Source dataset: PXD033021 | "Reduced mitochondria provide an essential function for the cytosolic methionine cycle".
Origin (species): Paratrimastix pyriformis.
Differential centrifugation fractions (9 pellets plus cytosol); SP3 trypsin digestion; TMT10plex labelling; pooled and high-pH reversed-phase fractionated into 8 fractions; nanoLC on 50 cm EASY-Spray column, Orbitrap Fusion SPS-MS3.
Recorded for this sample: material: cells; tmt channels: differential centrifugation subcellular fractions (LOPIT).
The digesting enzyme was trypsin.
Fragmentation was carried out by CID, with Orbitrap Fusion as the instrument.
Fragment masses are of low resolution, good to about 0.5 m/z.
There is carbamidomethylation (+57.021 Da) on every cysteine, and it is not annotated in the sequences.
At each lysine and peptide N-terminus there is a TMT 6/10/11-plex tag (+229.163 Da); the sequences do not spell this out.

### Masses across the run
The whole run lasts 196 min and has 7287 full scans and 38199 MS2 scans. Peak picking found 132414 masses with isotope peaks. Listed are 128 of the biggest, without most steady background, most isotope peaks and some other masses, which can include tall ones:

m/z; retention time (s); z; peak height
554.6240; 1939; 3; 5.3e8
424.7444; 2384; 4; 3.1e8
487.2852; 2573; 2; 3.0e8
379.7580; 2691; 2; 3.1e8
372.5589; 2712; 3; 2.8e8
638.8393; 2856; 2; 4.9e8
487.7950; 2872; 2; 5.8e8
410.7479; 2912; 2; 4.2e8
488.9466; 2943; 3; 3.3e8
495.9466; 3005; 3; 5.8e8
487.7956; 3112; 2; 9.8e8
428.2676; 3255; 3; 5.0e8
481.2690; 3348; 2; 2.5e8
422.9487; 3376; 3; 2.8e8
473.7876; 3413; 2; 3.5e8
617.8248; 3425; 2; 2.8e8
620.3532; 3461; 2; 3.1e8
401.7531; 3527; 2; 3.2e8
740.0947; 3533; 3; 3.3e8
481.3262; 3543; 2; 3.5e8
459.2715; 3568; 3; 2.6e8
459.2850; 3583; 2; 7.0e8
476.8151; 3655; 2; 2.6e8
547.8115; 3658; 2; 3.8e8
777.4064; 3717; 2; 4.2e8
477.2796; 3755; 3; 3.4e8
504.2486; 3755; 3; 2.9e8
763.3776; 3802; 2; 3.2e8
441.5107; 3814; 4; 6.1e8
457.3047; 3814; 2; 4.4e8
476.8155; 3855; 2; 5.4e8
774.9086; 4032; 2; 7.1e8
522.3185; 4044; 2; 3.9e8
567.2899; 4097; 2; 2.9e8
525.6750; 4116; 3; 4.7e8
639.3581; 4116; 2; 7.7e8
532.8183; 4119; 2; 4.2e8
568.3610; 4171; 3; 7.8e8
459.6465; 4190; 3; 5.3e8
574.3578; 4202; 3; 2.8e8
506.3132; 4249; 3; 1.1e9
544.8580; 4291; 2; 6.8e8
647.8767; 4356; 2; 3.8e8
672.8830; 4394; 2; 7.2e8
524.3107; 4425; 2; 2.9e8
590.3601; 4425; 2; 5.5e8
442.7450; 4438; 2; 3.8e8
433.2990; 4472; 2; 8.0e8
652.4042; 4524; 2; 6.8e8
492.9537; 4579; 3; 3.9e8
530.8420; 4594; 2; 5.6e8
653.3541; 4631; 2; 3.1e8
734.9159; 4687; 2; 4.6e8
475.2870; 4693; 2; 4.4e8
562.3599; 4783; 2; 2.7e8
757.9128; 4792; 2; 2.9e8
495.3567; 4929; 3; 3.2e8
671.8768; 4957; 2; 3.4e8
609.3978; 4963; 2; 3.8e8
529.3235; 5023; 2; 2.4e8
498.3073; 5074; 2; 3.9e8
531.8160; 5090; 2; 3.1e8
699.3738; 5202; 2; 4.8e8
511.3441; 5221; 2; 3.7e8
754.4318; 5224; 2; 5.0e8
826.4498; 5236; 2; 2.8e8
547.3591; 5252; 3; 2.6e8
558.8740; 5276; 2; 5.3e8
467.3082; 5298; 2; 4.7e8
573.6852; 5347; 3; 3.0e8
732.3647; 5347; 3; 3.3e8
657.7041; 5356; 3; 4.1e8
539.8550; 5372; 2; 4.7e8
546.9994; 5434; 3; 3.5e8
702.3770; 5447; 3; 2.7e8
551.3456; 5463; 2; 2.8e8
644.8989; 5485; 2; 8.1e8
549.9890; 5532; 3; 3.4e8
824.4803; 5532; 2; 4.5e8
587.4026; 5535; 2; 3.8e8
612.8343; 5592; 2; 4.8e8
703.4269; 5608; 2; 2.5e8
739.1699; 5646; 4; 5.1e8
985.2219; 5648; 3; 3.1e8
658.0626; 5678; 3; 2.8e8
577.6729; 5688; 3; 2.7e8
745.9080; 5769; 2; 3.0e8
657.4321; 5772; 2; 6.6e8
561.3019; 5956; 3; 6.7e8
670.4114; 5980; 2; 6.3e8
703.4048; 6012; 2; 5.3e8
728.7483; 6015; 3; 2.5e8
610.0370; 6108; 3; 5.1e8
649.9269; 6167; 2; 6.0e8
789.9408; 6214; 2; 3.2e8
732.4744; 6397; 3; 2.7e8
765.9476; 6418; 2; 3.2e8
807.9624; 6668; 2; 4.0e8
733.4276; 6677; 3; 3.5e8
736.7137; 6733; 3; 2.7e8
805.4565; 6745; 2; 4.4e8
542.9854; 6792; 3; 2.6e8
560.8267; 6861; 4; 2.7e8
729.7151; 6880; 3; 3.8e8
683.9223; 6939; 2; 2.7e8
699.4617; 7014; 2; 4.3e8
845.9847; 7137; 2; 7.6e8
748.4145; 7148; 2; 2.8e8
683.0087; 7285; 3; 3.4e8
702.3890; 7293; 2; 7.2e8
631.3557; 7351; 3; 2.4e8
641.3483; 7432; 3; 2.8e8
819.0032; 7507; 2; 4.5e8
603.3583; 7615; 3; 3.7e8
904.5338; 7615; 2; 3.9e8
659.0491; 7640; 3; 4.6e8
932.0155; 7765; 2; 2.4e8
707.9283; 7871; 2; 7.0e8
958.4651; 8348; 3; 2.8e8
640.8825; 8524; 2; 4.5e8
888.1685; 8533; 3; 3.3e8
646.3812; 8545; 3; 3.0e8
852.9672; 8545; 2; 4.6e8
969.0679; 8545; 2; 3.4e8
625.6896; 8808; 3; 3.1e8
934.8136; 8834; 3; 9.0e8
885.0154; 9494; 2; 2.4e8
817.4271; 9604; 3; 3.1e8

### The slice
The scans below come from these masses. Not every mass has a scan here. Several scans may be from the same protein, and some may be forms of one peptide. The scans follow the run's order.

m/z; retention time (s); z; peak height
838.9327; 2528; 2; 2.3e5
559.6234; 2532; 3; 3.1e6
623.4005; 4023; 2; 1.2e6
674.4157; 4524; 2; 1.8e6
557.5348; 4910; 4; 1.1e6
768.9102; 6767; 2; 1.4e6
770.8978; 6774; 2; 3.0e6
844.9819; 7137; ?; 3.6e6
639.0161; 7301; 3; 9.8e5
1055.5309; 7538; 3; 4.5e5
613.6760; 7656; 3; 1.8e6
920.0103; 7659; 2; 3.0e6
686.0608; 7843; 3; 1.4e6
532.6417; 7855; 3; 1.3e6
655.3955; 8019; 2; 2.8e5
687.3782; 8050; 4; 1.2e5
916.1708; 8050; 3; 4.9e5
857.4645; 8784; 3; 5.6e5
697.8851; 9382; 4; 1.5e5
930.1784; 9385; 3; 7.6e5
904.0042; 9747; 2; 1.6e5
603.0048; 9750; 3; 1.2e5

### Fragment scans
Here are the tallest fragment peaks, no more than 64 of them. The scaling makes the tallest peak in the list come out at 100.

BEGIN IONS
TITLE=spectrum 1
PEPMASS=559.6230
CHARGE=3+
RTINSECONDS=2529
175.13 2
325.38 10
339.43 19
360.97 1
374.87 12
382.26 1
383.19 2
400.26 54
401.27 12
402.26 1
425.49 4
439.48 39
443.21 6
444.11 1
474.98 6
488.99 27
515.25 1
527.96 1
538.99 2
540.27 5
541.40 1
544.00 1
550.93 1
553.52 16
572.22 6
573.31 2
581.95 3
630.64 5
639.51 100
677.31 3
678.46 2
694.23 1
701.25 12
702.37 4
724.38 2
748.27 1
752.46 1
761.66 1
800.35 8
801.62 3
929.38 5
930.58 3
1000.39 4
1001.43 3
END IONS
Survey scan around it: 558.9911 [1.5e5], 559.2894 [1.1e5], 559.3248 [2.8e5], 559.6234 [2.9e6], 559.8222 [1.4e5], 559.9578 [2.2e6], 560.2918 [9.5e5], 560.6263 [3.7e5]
Peak annotations:
m/z 639.51: b11^2+
m/z 400.26: y3
m/z 439.48: b7^2+
m/z 488.99: b8^2+
m/z 339.43: b5^2+
m/z 374.87: b6^2+
m/z 401.27: y3 iso1
m/z 701.25: y6
m/z 800.35: y7
m/z 572.22: y5
m/z 443.21: b3
m/z 929.38: y8
m/z 540.27: b4
m/z 702.37: y6 iso1
m/z 1000.39: y9
m/z 581.95: b10^2+
m/z 677.31: b5
m/z 930.58: y8 iso1
m/z 1001.43: y9 iso1
m/z 678.46: b5 iso1
m/z 573.31: y5 iso1
m/z 444.11: b3 iso1
m/z 541.40: b4 iso1
Call: GVGPHAEVEGDPQR
Estimated confidence: high

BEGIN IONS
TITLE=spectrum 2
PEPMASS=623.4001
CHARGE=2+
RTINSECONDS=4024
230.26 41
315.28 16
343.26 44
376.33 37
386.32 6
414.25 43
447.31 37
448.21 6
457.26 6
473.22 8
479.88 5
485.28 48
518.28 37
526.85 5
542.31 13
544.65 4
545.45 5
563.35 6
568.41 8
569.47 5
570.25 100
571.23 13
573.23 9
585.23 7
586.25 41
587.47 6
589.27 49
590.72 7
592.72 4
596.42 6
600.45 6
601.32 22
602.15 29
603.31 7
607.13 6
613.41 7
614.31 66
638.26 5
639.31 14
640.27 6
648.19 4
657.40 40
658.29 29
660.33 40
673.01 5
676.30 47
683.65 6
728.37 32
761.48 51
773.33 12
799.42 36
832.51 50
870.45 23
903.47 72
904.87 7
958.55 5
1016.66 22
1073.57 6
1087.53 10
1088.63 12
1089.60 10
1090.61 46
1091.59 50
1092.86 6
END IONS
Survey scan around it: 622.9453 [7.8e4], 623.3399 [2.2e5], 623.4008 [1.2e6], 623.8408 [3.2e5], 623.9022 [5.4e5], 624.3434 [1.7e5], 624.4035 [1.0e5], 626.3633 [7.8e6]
Peak annotations:
m/z 903.47: y8
m/z 614.31: parent-18^2+
m/z 761.48: y6
m/z 832.51: y7
m/z 589.27: y4
m/z 485.28: b3
m/z 343.26: b1
m/z 414.25: b2
m/z 586.25: b4
m/z 660.33: y5
m/z 657.40: b5
m/z 376.33: y1
m/z 447.31: y2
m/z 518.28: y3
m/z 799.42: b7
m/z 728.37: b6
m/z 870.45: b8
m/z 315.28: a1
m/z 639.31: b5-18
m/z 568.41: b4-18
m/z 448.21: y2 iso1
m/z 457.26: a3
m/z 386.32: a2
m/z 640.27: b5-18 iso1
Call: LAATAAAAK
Estimated confidence: high

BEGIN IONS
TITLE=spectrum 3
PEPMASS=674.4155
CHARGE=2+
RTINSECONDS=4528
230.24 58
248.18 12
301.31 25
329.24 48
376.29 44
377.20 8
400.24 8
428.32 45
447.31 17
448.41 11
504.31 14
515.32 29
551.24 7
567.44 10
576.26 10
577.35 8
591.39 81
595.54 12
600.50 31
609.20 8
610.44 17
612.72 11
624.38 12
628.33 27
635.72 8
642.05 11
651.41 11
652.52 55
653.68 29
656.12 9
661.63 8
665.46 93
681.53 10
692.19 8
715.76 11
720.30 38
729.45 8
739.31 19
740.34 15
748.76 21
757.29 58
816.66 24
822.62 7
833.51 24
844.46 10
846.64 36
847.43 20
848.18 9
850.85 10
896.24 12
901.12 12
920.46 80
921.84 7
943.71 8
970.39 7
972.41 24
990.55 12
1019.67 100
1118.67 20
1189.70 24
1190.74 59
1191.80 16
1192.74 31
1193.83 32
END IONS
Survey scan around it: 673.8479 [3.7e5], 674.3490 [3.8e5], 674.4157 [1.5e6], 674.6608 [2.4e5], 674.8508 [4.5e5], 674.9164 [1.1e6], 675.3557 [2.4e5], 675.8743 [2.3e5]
Peak annotations:
m/z 1019.67: y7
m/z 665.46: parent-18^2+
m/z 591.39: y3
m/z 920.46: y6
m/z 329.24: b1
m/z 428.32: b2
m/z 376.29: y1
m/z 720.30: y4
m/z 515.32: b3
m/z 628.33: b4
m/z 301.31: a1
m/z 972.41: b7
m/z 833.51: y5
m/z 610.44: b4-18
m/z 504.31: y2
m/z 844.46: b6
m/z 729.45: a5
m/z 400.24: a2
m/z 377.20: y1 iso1
Call: VVSLESQK
Estimated confidence: high

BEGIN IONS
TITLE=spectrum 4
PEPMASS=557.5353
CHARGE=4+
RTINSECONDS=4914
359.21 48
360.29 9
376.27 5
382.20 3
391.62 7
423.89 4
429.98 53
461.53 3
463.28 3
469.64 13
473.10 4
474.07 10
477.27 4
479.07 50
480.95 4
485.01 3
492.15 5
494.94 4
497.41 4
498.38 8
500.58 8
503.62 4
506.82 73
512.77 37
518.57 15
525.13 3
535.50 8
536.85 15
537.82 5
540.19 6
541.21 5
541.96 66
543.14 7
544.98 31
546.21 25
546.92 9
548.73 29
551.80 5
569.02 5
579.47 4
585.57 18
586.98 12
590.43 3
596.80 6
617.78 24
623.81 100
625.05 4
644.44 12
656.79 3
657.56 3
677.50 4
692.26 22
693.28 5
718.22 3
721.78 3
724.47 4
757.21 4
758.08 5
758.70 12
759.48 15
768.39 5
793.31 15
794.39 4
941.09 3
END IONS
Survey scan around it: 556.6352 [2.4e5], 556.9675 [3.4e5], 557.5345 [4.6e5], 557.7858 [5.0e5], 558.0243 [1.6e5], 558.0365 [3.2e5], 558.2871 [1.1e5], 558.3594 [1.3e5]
Peak annotations:
m/z 623.81: y14^3+ or b12^3+
m/z 429.98: b7^3+
m/z 479.07: b8^3+
m/z 359.21: y3 or b1
m/z 512.77: b9^3+
m/z 544.98: y5
m/z 692.26: y6
m/z 585.57: b11^3+
m/z 793.31: y7
m/z 518.57: b5^2+
m/z 759.48: b9-18^2+
m/z 586.98: b6^2+
m/z 644.44: b7^2+
m/z 474.07: y4
m/z 596.80: y10^2+
m/z 693.28: y6 iso1
m/z 768.39: b9^2+
m/z 794.39: y7 iso1
Call: EFGKDHDFTFADPSR
Estimated confidence: high

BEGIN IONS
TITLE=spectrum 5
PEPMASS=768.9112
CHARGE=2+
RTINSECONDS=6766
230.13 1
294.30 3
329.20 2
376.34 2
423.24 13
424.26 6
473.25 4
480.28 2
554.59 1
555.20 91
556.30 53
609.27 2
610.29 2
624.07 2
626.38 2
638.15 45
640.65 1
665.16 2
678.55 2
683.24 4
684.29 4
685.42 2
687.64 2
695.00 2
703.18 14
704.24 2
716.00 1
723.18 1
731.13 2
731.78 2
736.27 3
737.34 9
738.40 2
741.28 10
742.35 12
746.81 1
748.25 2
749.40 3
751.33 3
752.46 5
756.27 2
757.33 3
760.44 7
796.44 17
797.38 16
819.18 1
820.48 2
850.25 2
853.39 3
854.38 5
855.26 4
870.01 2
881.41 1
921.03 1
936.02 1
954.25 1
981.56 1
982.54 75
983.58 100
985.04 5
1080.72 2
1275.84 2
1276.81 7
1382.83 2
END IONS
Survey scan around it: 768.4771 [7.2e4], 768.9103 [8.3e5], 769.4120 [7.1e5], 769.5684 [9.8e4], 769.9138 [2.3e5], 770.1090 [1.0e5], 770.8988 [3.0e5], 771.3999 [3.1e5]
Peak annotations:
m/z 555.20: y6
m/z 982.54: b7
m/z 796.44: b5
m/z 741.28: y8
m/z 854.38: y9
m/z 683.24: b4
m/z 473.25: b2
m/z 853.39: b6
m/z 1275.84: b10
Call: QDPLLGEPPVEGG
Estimated confidence: high

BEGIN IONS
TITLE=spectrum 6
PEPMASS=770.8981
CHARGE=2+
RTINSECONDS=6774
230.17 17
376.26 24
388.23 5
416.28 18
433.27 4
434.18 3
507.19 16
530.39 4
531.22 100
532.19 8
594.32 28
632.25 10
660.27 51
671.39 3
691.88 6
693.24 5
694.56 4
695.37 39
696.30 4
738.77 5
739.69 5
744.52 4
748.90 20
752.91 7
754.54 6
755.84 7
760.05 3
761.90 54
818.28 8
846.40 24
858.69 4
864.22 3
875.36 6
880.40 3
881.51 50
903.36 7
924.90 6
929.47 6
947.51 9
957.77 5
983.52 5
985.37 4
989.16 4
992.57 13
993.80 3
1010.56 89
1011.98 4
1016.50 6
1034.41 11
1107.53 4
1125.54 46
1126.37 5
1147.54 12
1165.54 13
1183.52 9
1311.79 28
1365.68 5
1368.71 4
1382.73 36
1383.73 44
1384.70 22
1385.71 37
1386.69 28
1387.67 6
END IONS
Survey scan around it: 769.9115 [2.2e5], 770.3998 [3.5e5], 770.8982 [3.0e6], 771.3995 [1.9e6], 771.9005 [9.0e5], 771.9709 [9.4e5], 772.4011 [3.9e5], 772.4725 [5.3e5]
Peak annotations:
m/z 531.22: b2
m/z 1010.56: y6
m/z 761.90: parent-18^2+
m/z 660.27: b3
m/z 881.51: y5
m/z 1125.54: y7
m/z 695.37: y4
m/z 594.32: y3
m/z 376.26: y1
m/z 846.40: b4
m/z 416.28: b1
m/z 507.19: y2
m/z 992.57: y6-18
m/z 1165.54: b7
m/z 1147.54: b7-18
m/z 1034.41: b6
m/z 632.25: a3
m/z 947.51: b5
m/z 532.19: b2 iso1
m/z 929.47: b5-18
m/z 1016.50: b6-18
m/z 1126.37: y7 iso1
m/z 388.23: a1
m/z 1107.53: y7-18
m/z 696.30: y4 iso1
Call: WDEWTSMK
Estimated confidence: high

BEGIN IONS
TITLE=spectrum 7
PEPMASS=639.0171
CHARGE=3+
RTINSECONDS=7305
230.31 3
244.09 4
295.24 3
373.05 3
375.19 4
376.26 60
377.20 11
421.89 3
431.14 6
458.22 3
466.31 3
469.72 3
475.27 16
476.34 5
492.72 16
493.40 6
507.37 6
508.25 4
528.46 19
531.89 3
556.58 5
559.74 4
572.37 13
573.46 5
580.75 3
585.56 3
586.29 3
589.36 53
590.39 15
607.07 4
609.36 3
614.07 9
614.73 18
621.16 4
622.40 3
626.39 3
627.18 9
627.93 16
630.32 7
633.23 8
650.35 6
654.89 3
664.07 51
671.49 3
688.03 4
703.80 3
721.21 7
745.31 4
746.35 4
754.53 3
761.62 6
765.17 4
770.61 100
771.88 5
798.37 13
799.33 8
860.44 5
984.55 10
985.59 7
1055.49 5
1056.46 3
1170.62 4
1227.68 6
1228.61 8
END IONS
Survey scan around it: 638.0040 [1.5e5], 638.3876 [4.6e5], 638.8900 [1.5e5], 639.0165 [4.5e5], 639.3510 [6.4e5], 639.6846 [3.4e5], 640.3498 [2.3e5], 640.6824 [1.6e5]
Peak annotations:
m/z 770.61: b11^2+
m/z 376.26: y1
m/z 589.36: y3
m/z 664.07: b9^2+
m/z 528.46: b6^2+
m/z 614.73: b8^2+
m/z 475.27: y2
m/z 492.72: b5^2+
m/z 590.39: y3 iso1
m/z 798.37: b4
m/z 572.37: y3-17
m/z 377.20: y1 iso1
m/z 984.55: b5
m/z 799.33: b4 iso1
m/z 985.59: b5 iso1
m/z 1227.68: b8
m/z 860.44: y6
m/z 1055.49: b6
m/z 476.34: y2 iso1
m/z 573.46: y3-17 iso1
m/z 1170.62: b7
m/z 1056.46: b6 iso1
m/z 295.24: y3^2+
m/z 466.31: y7^2+
Call: YEYLWADGVNVK
Estimated confidence: high

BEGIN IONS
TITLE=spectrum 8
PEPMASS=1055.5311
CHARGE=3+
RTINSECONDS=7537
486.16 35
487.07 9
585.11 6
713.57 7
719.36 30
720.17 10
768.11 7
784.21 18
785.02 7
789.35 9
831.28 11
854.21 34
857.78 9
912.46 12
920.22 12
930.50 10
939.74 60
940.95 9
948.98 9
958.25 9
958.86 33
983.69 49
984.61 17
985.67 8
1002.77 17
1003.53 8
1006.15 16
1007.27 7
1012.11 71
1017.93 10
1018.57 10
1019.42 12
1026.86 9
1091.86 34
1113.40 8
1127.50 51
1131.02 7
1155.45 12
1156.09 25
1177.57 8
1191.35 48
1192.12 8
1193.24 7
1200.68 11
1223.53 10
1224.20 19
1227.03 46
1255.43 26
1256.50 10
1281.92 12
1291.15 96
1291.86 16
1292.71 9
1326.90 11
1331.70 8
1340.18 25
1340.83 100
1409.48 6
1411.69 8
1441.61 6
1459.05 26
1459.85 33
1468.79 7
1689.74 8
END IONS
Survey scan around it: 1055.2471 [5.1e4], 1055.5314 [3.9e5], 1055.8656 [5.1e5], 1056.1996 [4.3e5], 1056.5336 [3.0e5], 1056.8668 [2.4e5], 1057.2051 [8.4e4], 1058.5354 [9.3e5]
Peak annotations: none
Call: not identified

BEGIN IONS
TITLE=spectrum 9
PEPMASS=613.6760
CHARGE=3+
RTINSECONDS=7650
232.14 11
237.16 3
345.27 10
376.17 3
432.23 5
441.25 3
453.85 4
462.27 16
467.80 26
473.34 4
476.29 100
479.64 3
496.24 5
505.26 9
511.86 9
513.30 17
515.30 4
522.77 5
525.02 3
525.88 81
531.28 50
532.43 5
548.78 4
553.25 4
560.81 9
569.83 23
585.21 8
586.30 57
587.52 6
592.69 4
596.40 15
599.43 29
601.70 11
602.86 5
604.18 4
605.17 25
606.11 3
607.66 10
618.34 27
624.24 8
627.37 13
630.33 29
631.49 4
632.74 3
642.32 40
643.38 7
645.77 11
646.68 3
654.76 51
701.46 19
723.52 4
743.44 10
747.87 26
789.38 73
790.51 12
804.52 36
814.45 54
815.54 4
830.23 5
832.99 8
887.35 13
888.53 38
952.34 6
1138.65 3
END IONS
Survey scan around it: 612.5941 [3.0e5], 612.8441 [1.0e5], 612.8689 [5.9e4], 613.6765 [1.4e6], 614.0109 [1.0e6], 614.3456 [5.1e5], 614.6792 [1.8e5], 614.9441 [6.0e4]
Peak annotations:
m/z 476.29: b7^2+
m/z 525.88: b8^2+
m/z 789.38: y6
m/z 814.45: b6
m/z 531.28: a3
m/z 642.32: y5
m/z 888.53: y7
m/z 630.33: b4
m/z 599.43: b9^2+
m/z 747.87: y13^2+
m/z 605.17: y10^2+
m/z 513.30: y8^2+
m/z 790.51: y6 iso1
m/z 607.66: parent-18^3+
m/z 743.44: b5
m/z 345.27: b1
m/z 624.24: y5-18
m/z 832.99: b13^2+
m/z 643.38: y5 iso1
m/z 432.23: y3
m/z 548.78: y9^2+
m/z 631.49: b4 iso1
m/z 815.54: b6 iso1
Call: DITALAHVFPLCPR
Estimated confidence: high

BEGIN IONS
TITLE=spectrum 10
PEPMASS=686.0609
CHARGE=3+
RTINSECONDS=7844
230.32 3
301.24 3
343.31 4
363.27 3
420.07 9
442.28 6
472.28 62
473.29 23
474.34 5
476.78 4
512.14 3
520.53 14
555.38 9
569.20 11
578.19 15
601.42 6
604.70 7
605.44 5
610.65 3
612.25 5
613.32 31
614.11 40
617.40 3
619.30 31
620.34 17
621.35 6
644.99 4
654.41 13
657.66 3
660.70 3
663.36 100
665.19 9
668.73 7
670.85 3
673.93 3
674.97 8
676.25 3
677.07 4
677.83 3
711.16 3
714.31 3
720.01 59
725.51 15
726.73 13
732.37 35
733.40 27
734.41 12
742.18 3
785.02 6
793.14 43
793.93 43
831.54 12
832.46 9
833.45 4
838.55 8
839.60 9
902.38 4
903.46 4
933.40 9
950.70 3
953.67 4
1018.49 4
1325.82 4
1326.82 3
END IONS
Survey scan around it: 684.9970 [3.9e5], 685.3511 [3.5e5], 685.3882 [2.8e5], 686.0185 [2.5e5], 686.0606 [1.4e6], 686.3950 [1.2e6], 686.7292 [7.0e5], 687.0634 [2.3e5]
Peak annotations:
m/z 663.36: b11^2+
m/z 472.28: y4
m/z 793.14: b13^2+
m/z 732.37: y6
m/z 613.32: b10^2+
m/z 619.30: y5
m/z 473.29: y4 iso1
m/z 578.19: b9^2+
m/z 725.51: b5
m/z 520.53: b8^2+
m/z 831.54: y7
m/z 420.07: b6^2+
m/z 838.55: b6
m/z 612.25: b4
m/z 902.38: y8
m/z 301.24: b1
Call: APLTILNSDAVLM(+15.99)PTVR
Estimated confidence: high

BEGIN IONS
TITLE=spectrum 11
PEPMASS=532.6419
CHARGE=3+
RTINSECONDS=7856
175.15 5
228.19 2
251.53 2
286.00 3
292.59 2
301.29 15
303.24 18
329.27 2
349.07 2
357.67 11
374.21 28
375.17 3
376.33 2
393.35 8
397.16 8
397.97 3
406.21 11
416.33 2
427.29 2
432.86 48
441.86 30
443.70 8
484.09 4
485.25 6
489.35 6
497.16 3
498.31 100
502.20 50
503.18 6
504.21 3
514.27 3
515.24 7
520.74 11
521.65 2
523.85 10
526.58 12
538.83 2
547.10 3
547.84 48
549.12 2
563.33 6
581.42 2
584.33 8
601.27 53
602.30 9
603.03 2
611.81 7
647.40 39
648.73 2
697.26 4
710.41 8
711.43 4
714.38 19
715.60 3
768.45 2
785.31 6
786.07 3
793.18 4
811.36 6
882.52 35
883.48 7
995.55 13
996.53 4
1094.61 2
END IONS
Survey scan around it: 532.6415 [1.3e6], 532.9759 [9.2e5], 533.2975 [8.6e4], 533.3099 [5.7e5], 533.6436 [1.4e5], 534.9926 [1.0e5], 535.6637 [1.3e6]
Peak annotations:
m/z 498.31: b7^2+
m/z 601.27: y5
m/z 502.20: y4
m/z 432.86: b6-18^2+
m/z 547.84: b8^2+
m/z 647.40: b10^2+
m/z 882.52: b6
m/z 441.86: b6^2+
m/z 374.21: y3
m/z 714.38: y6
m/z 303.24: y2
m/z 301.29: y5^2+ or a1
m/z 995.55: b7
m/z 526.58: parent-18^3+
m/z 357.67: y6^2+
m/z 406.21: b5^2+
m/z 602.30: y5 iso1
m/z 393.35: y7^2+
m/z 584.33: y5-17
m/z 443.70: y8^2+
m/z 710.41: b4
m/z 883.48: b6 iso1
m/z 611.81: b9^2+
m/z 485.25: y4-17
m/z 489.35: b7-18^2+
m/z 811.36: b5
m/z 563.33: b3
m/z 503.18: y4 iso1
m/z 785.31: y7
m/z 175.15: y1
m/z 996.53: b7 iso1
m/z 375.17: y3 iso1
m/z 768.45: y7-17
m/z 538.83: b8-18^2+
m/z 416.33: b2
m/z 1094.61: b8
m/z 329.27: b1
Call: VSFFTAIVQAQR
Estimated confidence: high

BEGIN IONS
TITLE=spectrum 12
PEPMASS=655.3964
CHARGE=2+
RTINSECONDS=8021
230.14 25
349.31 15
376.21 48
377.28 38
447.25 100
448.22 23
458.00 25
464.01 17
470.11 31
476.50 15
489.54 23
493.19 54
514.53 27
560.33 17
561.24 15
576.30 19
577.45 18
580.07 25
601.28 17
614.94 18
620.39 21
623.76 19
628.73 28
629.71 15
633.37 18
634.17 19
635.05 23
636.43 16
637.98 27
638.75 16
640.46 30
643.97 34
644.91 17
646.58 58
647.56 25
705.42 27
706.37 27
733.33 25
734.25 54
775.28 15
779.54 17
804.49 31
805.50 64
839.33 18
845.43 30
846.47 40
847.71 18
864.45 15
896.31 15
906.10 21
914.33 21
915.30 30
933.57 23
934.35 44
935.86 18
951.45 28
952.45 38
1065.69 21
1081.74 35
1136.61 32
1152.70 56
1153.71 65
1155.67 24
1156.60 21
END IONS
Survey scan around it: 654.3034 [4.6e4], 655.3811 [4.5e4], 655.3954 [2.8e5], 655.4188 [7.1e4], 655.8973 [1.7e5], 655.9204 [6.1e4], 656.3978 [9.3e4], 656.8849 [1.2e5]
Peak annotations:
m/z 646.58: parent-18^2+
m/z 846.47: y8
m/z 804.49: b6
m/z 951.45: b7
m/z 705.42: b5
m/z 733.33: y7
m/z 933.57: y9
m/z 349.31: a1
Call: FSLGAVFLAR
Estimated confidence: high

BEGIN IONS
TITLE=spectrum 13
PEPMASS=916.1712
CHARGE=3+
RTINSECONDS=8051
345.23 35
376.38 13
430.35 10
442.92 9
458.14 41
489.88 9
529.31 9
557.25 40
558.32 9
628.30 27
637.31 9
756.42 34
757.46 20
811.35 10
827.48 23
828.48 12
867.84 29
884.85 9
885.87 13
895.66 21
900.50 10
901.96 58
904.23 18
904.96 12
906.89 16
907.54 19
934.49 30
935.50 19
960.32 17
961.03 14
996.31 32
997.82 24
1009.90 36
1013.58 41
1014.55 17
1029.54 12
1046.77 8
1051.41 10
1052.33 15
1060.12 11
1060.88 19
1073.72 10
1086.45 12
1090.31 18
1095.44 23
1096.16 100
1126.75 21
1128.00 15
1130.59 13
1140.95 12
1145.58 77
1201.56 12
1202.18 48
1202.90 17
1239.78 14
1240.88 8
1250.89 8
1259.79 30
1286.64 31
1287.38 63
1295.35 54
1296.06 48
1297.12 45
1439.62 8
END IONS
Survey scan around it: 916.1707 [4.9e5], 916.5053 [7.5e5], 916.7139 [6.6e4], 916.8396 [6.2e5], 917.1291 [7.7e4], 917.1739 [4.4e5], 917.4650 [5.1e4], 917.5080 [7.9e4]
Peak annotations:
m/z 1145.58: y22^2+
m/z 458.14: b2
m/z 1013.58: b8
m/z 557.25: b3
m/z 345.23: b1
m/z 756.42: b5
m/z 996.31: y19^2+
m/z 1286.64: b23^2+
m/z 934.49: y8
m/z 867.84: y16^2+
m/z 628.30: b4
m/z 1095.44: y21^2+
m/z 827.48: b6
m/z 1126.75: b9
m/z 757.46: b5 iso1
m/z 935.50: y8 iso1
m/z 1090.31: b20^2+
m/z 1014.55: b8 iso1
m/z 906.89: b16^2+
m/z 1239.78: b10
m/z 1130.59: y10-17
m/z 1140.95: b21^2+
m/z 828.48: b6 iso1
m/z 1201.56: y23^2+ or y11-17
m/z 1060.12: y20^2+
m/z 430.35: a2
m/z 811.35: y15^2+
m/z 558.32: b3 iso1
m/z 529.31: a3
m/z 1240.88: b10 iso1
Call: DLVAQAGEILSTTAGRPLGVTYER
Estimated confidence: high

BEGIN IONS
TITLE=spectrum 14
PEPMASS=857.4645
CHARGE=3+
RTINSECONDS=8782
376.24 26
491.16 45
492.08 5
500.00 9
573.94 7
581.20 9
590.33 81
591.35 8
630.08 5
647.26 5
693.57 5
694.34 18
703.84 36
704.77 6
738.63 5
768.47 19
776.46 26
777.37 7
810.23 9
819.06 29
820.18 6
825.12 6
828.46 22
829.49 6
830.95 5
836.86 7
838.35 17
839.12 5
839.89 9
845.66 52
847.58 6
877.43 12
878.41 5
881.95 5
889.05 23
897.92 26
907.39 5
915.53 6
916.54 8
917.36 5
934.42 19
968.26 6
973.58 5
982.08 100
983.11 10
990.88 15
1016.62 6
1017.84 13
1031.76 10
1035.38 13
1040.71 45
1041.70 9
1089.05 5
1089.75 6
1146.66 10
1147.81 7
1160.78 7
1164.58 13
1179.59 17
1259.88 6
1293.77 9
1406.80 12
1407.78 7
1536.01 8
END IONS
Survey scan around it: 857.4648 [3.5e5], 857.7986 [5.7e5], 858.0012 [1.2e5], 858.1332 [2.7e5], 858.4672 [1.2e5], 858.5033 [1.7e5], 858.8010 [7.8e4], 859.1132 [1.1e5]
Peak annotations:
m/z 982.08: b16-18^2+
m/z 590.33: y3
m/z 491.16: y2
m/z 1040.71: b17^2+
m/z 703.84: b11^2+
m/z 819.06: b13^2+
m/z 776.46: y4
m/z 376.24: y1
m/z 897.92: b15^2+
m/z 889.05: b15-18^2+
m/z 828.46: b6 or y12^2+
m/z 768.47: b12^2+
m/z 934.42: y6
m/z 838.35: b14-18^2+
m/z 1179.59: b9
m/z 990.88: b16^2+
m/z 1164.58: y8
m/z 1035.38: y7
m/z 877.43: y5
m/z 1406.80: b11
m/z 1146.66: y8-18
m/z 1031.76: b17-18^2+
m/z 581.20: b9-18^2+
m/z 1293.77: b10
m/z 591.35: y3 iso1
m/z 916.54: y6-18
m/z 1407.78: b11 iso1
m/z 1147.81: y8-18 iso1
m/z 777.37: y4 iso1
m/z 915.53: b7
m/z 847.58: b14^2+
m/z 1016.62: b8
m/z 1089.05: b18-18^2+
m/z 917.36: y6-18 iso1
m/z 492.08: y2 iso1
m/z 647.26: b10^2+
m/z 878.41: y5 iso1
Call: GLLSDISTYNIETGTWVDK
Estimated confidence: high

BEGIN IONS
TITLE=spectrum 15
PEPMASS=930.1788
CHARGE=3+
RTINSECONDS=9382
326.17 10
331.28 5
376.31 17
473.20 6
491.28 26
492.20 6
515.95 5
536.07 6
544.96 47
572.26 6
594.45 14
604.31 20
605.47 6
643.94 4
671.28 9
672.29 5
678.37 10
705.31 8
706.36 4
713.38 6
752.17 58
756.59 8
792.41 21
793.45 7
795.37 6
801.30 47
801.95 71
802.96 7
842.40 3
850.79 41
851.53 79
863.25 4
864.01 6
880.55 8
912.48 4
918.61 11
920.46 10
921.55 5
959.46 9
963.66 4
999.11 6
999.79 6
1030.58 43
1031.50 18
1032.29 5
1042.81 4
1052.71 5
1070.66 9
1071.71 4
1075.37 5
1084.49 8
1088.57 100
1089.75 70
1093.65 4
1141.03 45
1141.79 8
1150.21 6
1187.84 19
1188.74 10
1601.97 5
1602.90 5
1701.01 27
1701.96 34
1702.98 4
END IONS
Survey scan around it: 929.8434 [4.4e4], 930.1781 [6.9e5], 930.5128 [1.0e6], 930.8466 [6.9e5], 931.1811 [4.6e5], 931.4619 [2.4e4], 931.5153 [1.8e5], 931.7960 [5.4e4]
Peak annotations:
m/z 1088.57: y9
m/z 1089.75: y9 iso1
m/z 752.17: b12^2+
m/z 801.30: b13^2+
m/z 544.96: y9^2+
m/z 1030.58: b8
m/z 850.79: b14^2+
m/z 1701.96: b14 iso1
m/z 1701.01: b14
m/z 491.28: y2
m/z 792.41: y5
m/z 604.31: y3
m/z 1187.84: y10
m/z 1031.50: b8 iso1
m/z 376.31: y1
m/z 594.45: y10^2+
m/z 920.46: y7
m/z 678.37: b11^2+
m/z 1188.74: y10 iso1
m/z 1070.66: y9-18
m/z 959.46: b7
m/z 705.31: y4
m/z 793.45: y5 iso1
m/z 999.11: b18^2+
m/z 605.47: y3 iso1
m/z 473.20: y2-18
m/z 492.20: y2 iso1
m/z 331.28: b1
m/z 921.55: y7 iso1
m/z 1601.97: b13
m/z 1602.90: b13 iso1
m/z 643.94: y11^2+
m/z 963.66: b17^2+
m/z 1042.81: b19^2+
m/z 706.36: y4 iso1
m/z 1071.71: y9-18 iso1
Call: TPPADTFAPLDFVVPAGASTLDK
Estimated confidence: high

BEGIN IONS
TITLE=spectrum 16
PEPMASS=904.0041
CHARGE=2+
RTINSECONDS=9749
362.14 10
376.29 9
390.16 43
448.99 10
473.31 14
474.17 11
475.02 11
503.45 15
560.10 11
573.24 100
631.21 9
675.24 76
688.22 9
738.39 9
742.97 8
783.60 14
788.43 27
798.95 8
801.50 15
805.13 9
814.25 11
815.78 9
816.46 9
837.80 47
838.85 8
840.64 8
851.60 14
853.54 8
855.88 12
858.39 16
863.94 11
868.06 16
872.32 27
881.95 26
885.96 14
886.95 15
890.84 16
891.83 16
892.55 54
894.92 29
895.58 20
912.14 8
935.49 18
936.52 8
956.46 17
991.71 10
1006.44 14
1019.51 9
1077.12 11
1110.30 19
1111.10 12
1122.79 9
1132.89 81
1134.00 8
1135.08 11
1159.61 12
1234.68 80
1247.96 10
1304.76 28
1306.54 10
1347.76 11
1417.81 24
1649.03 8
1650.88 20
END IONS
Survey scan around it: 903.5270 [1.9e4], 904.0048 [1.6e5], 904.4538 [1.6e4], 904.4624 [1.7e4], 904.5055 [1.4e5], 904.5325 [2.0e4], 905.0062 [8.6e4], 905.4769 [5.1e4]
Peak annotations:
m/z 573.24: y5
m/z 1132.89: y10
m/z 1234.68: b9
m/z 675.24: b4
m/z 390.16: b1
m/z 894.92: parent-18^2+
m/z 1304.76: y12
m/z 788.43: b5
m/z 1417.81: y13
m/z 935.49: b6
m/z 801.50: y7
m/z 1006.44: b7
m/z 1347.76: b10
m/z 362.14: a1
m/z 1019.51: y9
m/z 936.52: b6 iso1
m/z 1134.00: y10 iso1
Call: CLGDLFALDLATLR
Estimated confidence: high

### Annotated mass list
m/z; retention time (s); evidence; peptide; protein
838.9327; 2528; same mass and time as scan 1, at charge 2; GVGPHAEVEGDPQR; U3 small nucleolar RNA-associated protein 25 (A0ABQ8UPP0)
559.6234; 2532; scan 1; GVGPHAEVEGDPQR; U3 small nucleolar RNA-associated protein 25 (A0ABQ8UPP0)
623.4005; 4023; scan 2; LAATAAAAK; U3 small nucleolar RNA-associated protein 25 (A0ABQ8UPP0)
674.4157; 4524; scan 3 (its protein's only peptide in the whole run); VVSLESQK; IQ motif (A0ABQ8UNM7) (rests on one peptide)
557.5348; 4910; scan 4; EFGKDHDFTFADPSR; ADPribosylglycohydrolase superfamily protein (A0ABQ8UP89)
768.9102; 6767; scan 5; QDPLLGEPPVEGG; ADPribosylglycohydrolase superfamily protein (A0ABQ8UP89)
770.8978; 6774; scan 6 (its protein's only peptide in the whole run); WDEWTSMK; Acyl-CoA-binding protein (A0ABQ8UVK1) (rests on one peptide)
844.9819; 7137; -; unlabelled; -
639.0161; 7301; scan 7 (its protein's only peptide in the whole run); YEYLWADGVNVK; RING-type domain-containing protein (A0ABQ8UXV0) (rests on one peptide)
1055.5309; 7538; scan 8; unlabelled; -
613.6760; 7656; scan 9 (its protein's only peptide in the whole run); DITALAHVFPLCPR; Uncharacterized protein (A0ABQ8ULU6) (rests on one peptide)
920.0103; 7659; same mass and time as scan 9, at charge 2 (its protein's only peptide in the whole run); DITALAHVFPLCPR; Uncharacterized protein (A0ABQ8ULU6) (rests on one peptide)
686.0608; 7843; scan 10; APLTILNSDAVLM(+15.99)PTVR; Uncharacterized protein (A0ABQ8UC45)
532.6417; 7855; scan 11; VSFFTAIVQAQR; Uncharacterized protein (A0ABQ8UC45)
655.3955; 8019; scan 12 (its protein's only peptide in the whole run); FSLGAVFLAR; Member of the kelch motif protein family (A0ABQ8UT72) (rests on one peptide)
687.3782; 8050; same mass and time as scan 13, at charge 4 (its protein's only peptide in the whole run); DLVAQAGEILSTTAGRPLGVTYER; GPI-anchored wall transfer protein (A0ABQ8UJW0) (rests on one peptide)
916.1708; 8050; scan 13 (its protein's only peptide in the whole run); DLVAQAGEILSTTAGRPLGVTYER; GPI-anchored wall transfer protein (A0ABQ8UJW0) (rests on one peptide)
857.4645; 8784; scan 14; GLLSDISTYNIETGTWVDK; Uncharacterized protein (A0ABQ8UL07)
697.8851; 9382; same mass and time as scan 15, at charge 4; TPPADTFAPLDFVVPAGASTLDK; ADPribosylglycohydrolase superfamily protein (A0ABQ8UP89)
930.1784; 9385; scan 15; TPPADTFAPLDFVVPAGASTLDK; ADPribosylglycohydrolase superfamily protein (A0ABQ8UP89)
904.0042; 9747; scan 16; CLGDLFALDLATLR; Uncharacterized protein (A0ABQ8UL07)
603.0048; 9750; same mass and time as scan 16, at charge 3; CLGDLFALDLATLR; Uncharacterized protein (A0ABQ8UL07)

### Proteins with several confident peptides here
- Scans 1 and 2: 2 peptides of U3 small nucleolar RNA-associated protein 25 (PAPYR_2602, A0ABQ8UPP0). These scans cover residues 184-197 and 295-303 of its 1003 residues.
- Scans 4, 5 and 15: 3 peptides of ADPribosylglycohydrolase superfamily protein (PAPYR_3666, A0ABQ8UP89). These scans cover residues 47-69, 104-118 and 393-405 of its 405 residues.
- Scans 10 and 11: 2 peptides of Uncharacterized protein (PAPYR_9609, A0ABQ8UC45). These scans cover residues 45-61 and 145-156 of its 305 residues.
- Scans 14 and 16: 2 peptides of Uncharacterized protein (PAPYR_6122, A0ABQ8UL07). These scans cover residues 52-70 and 212-225 of its 564 residues.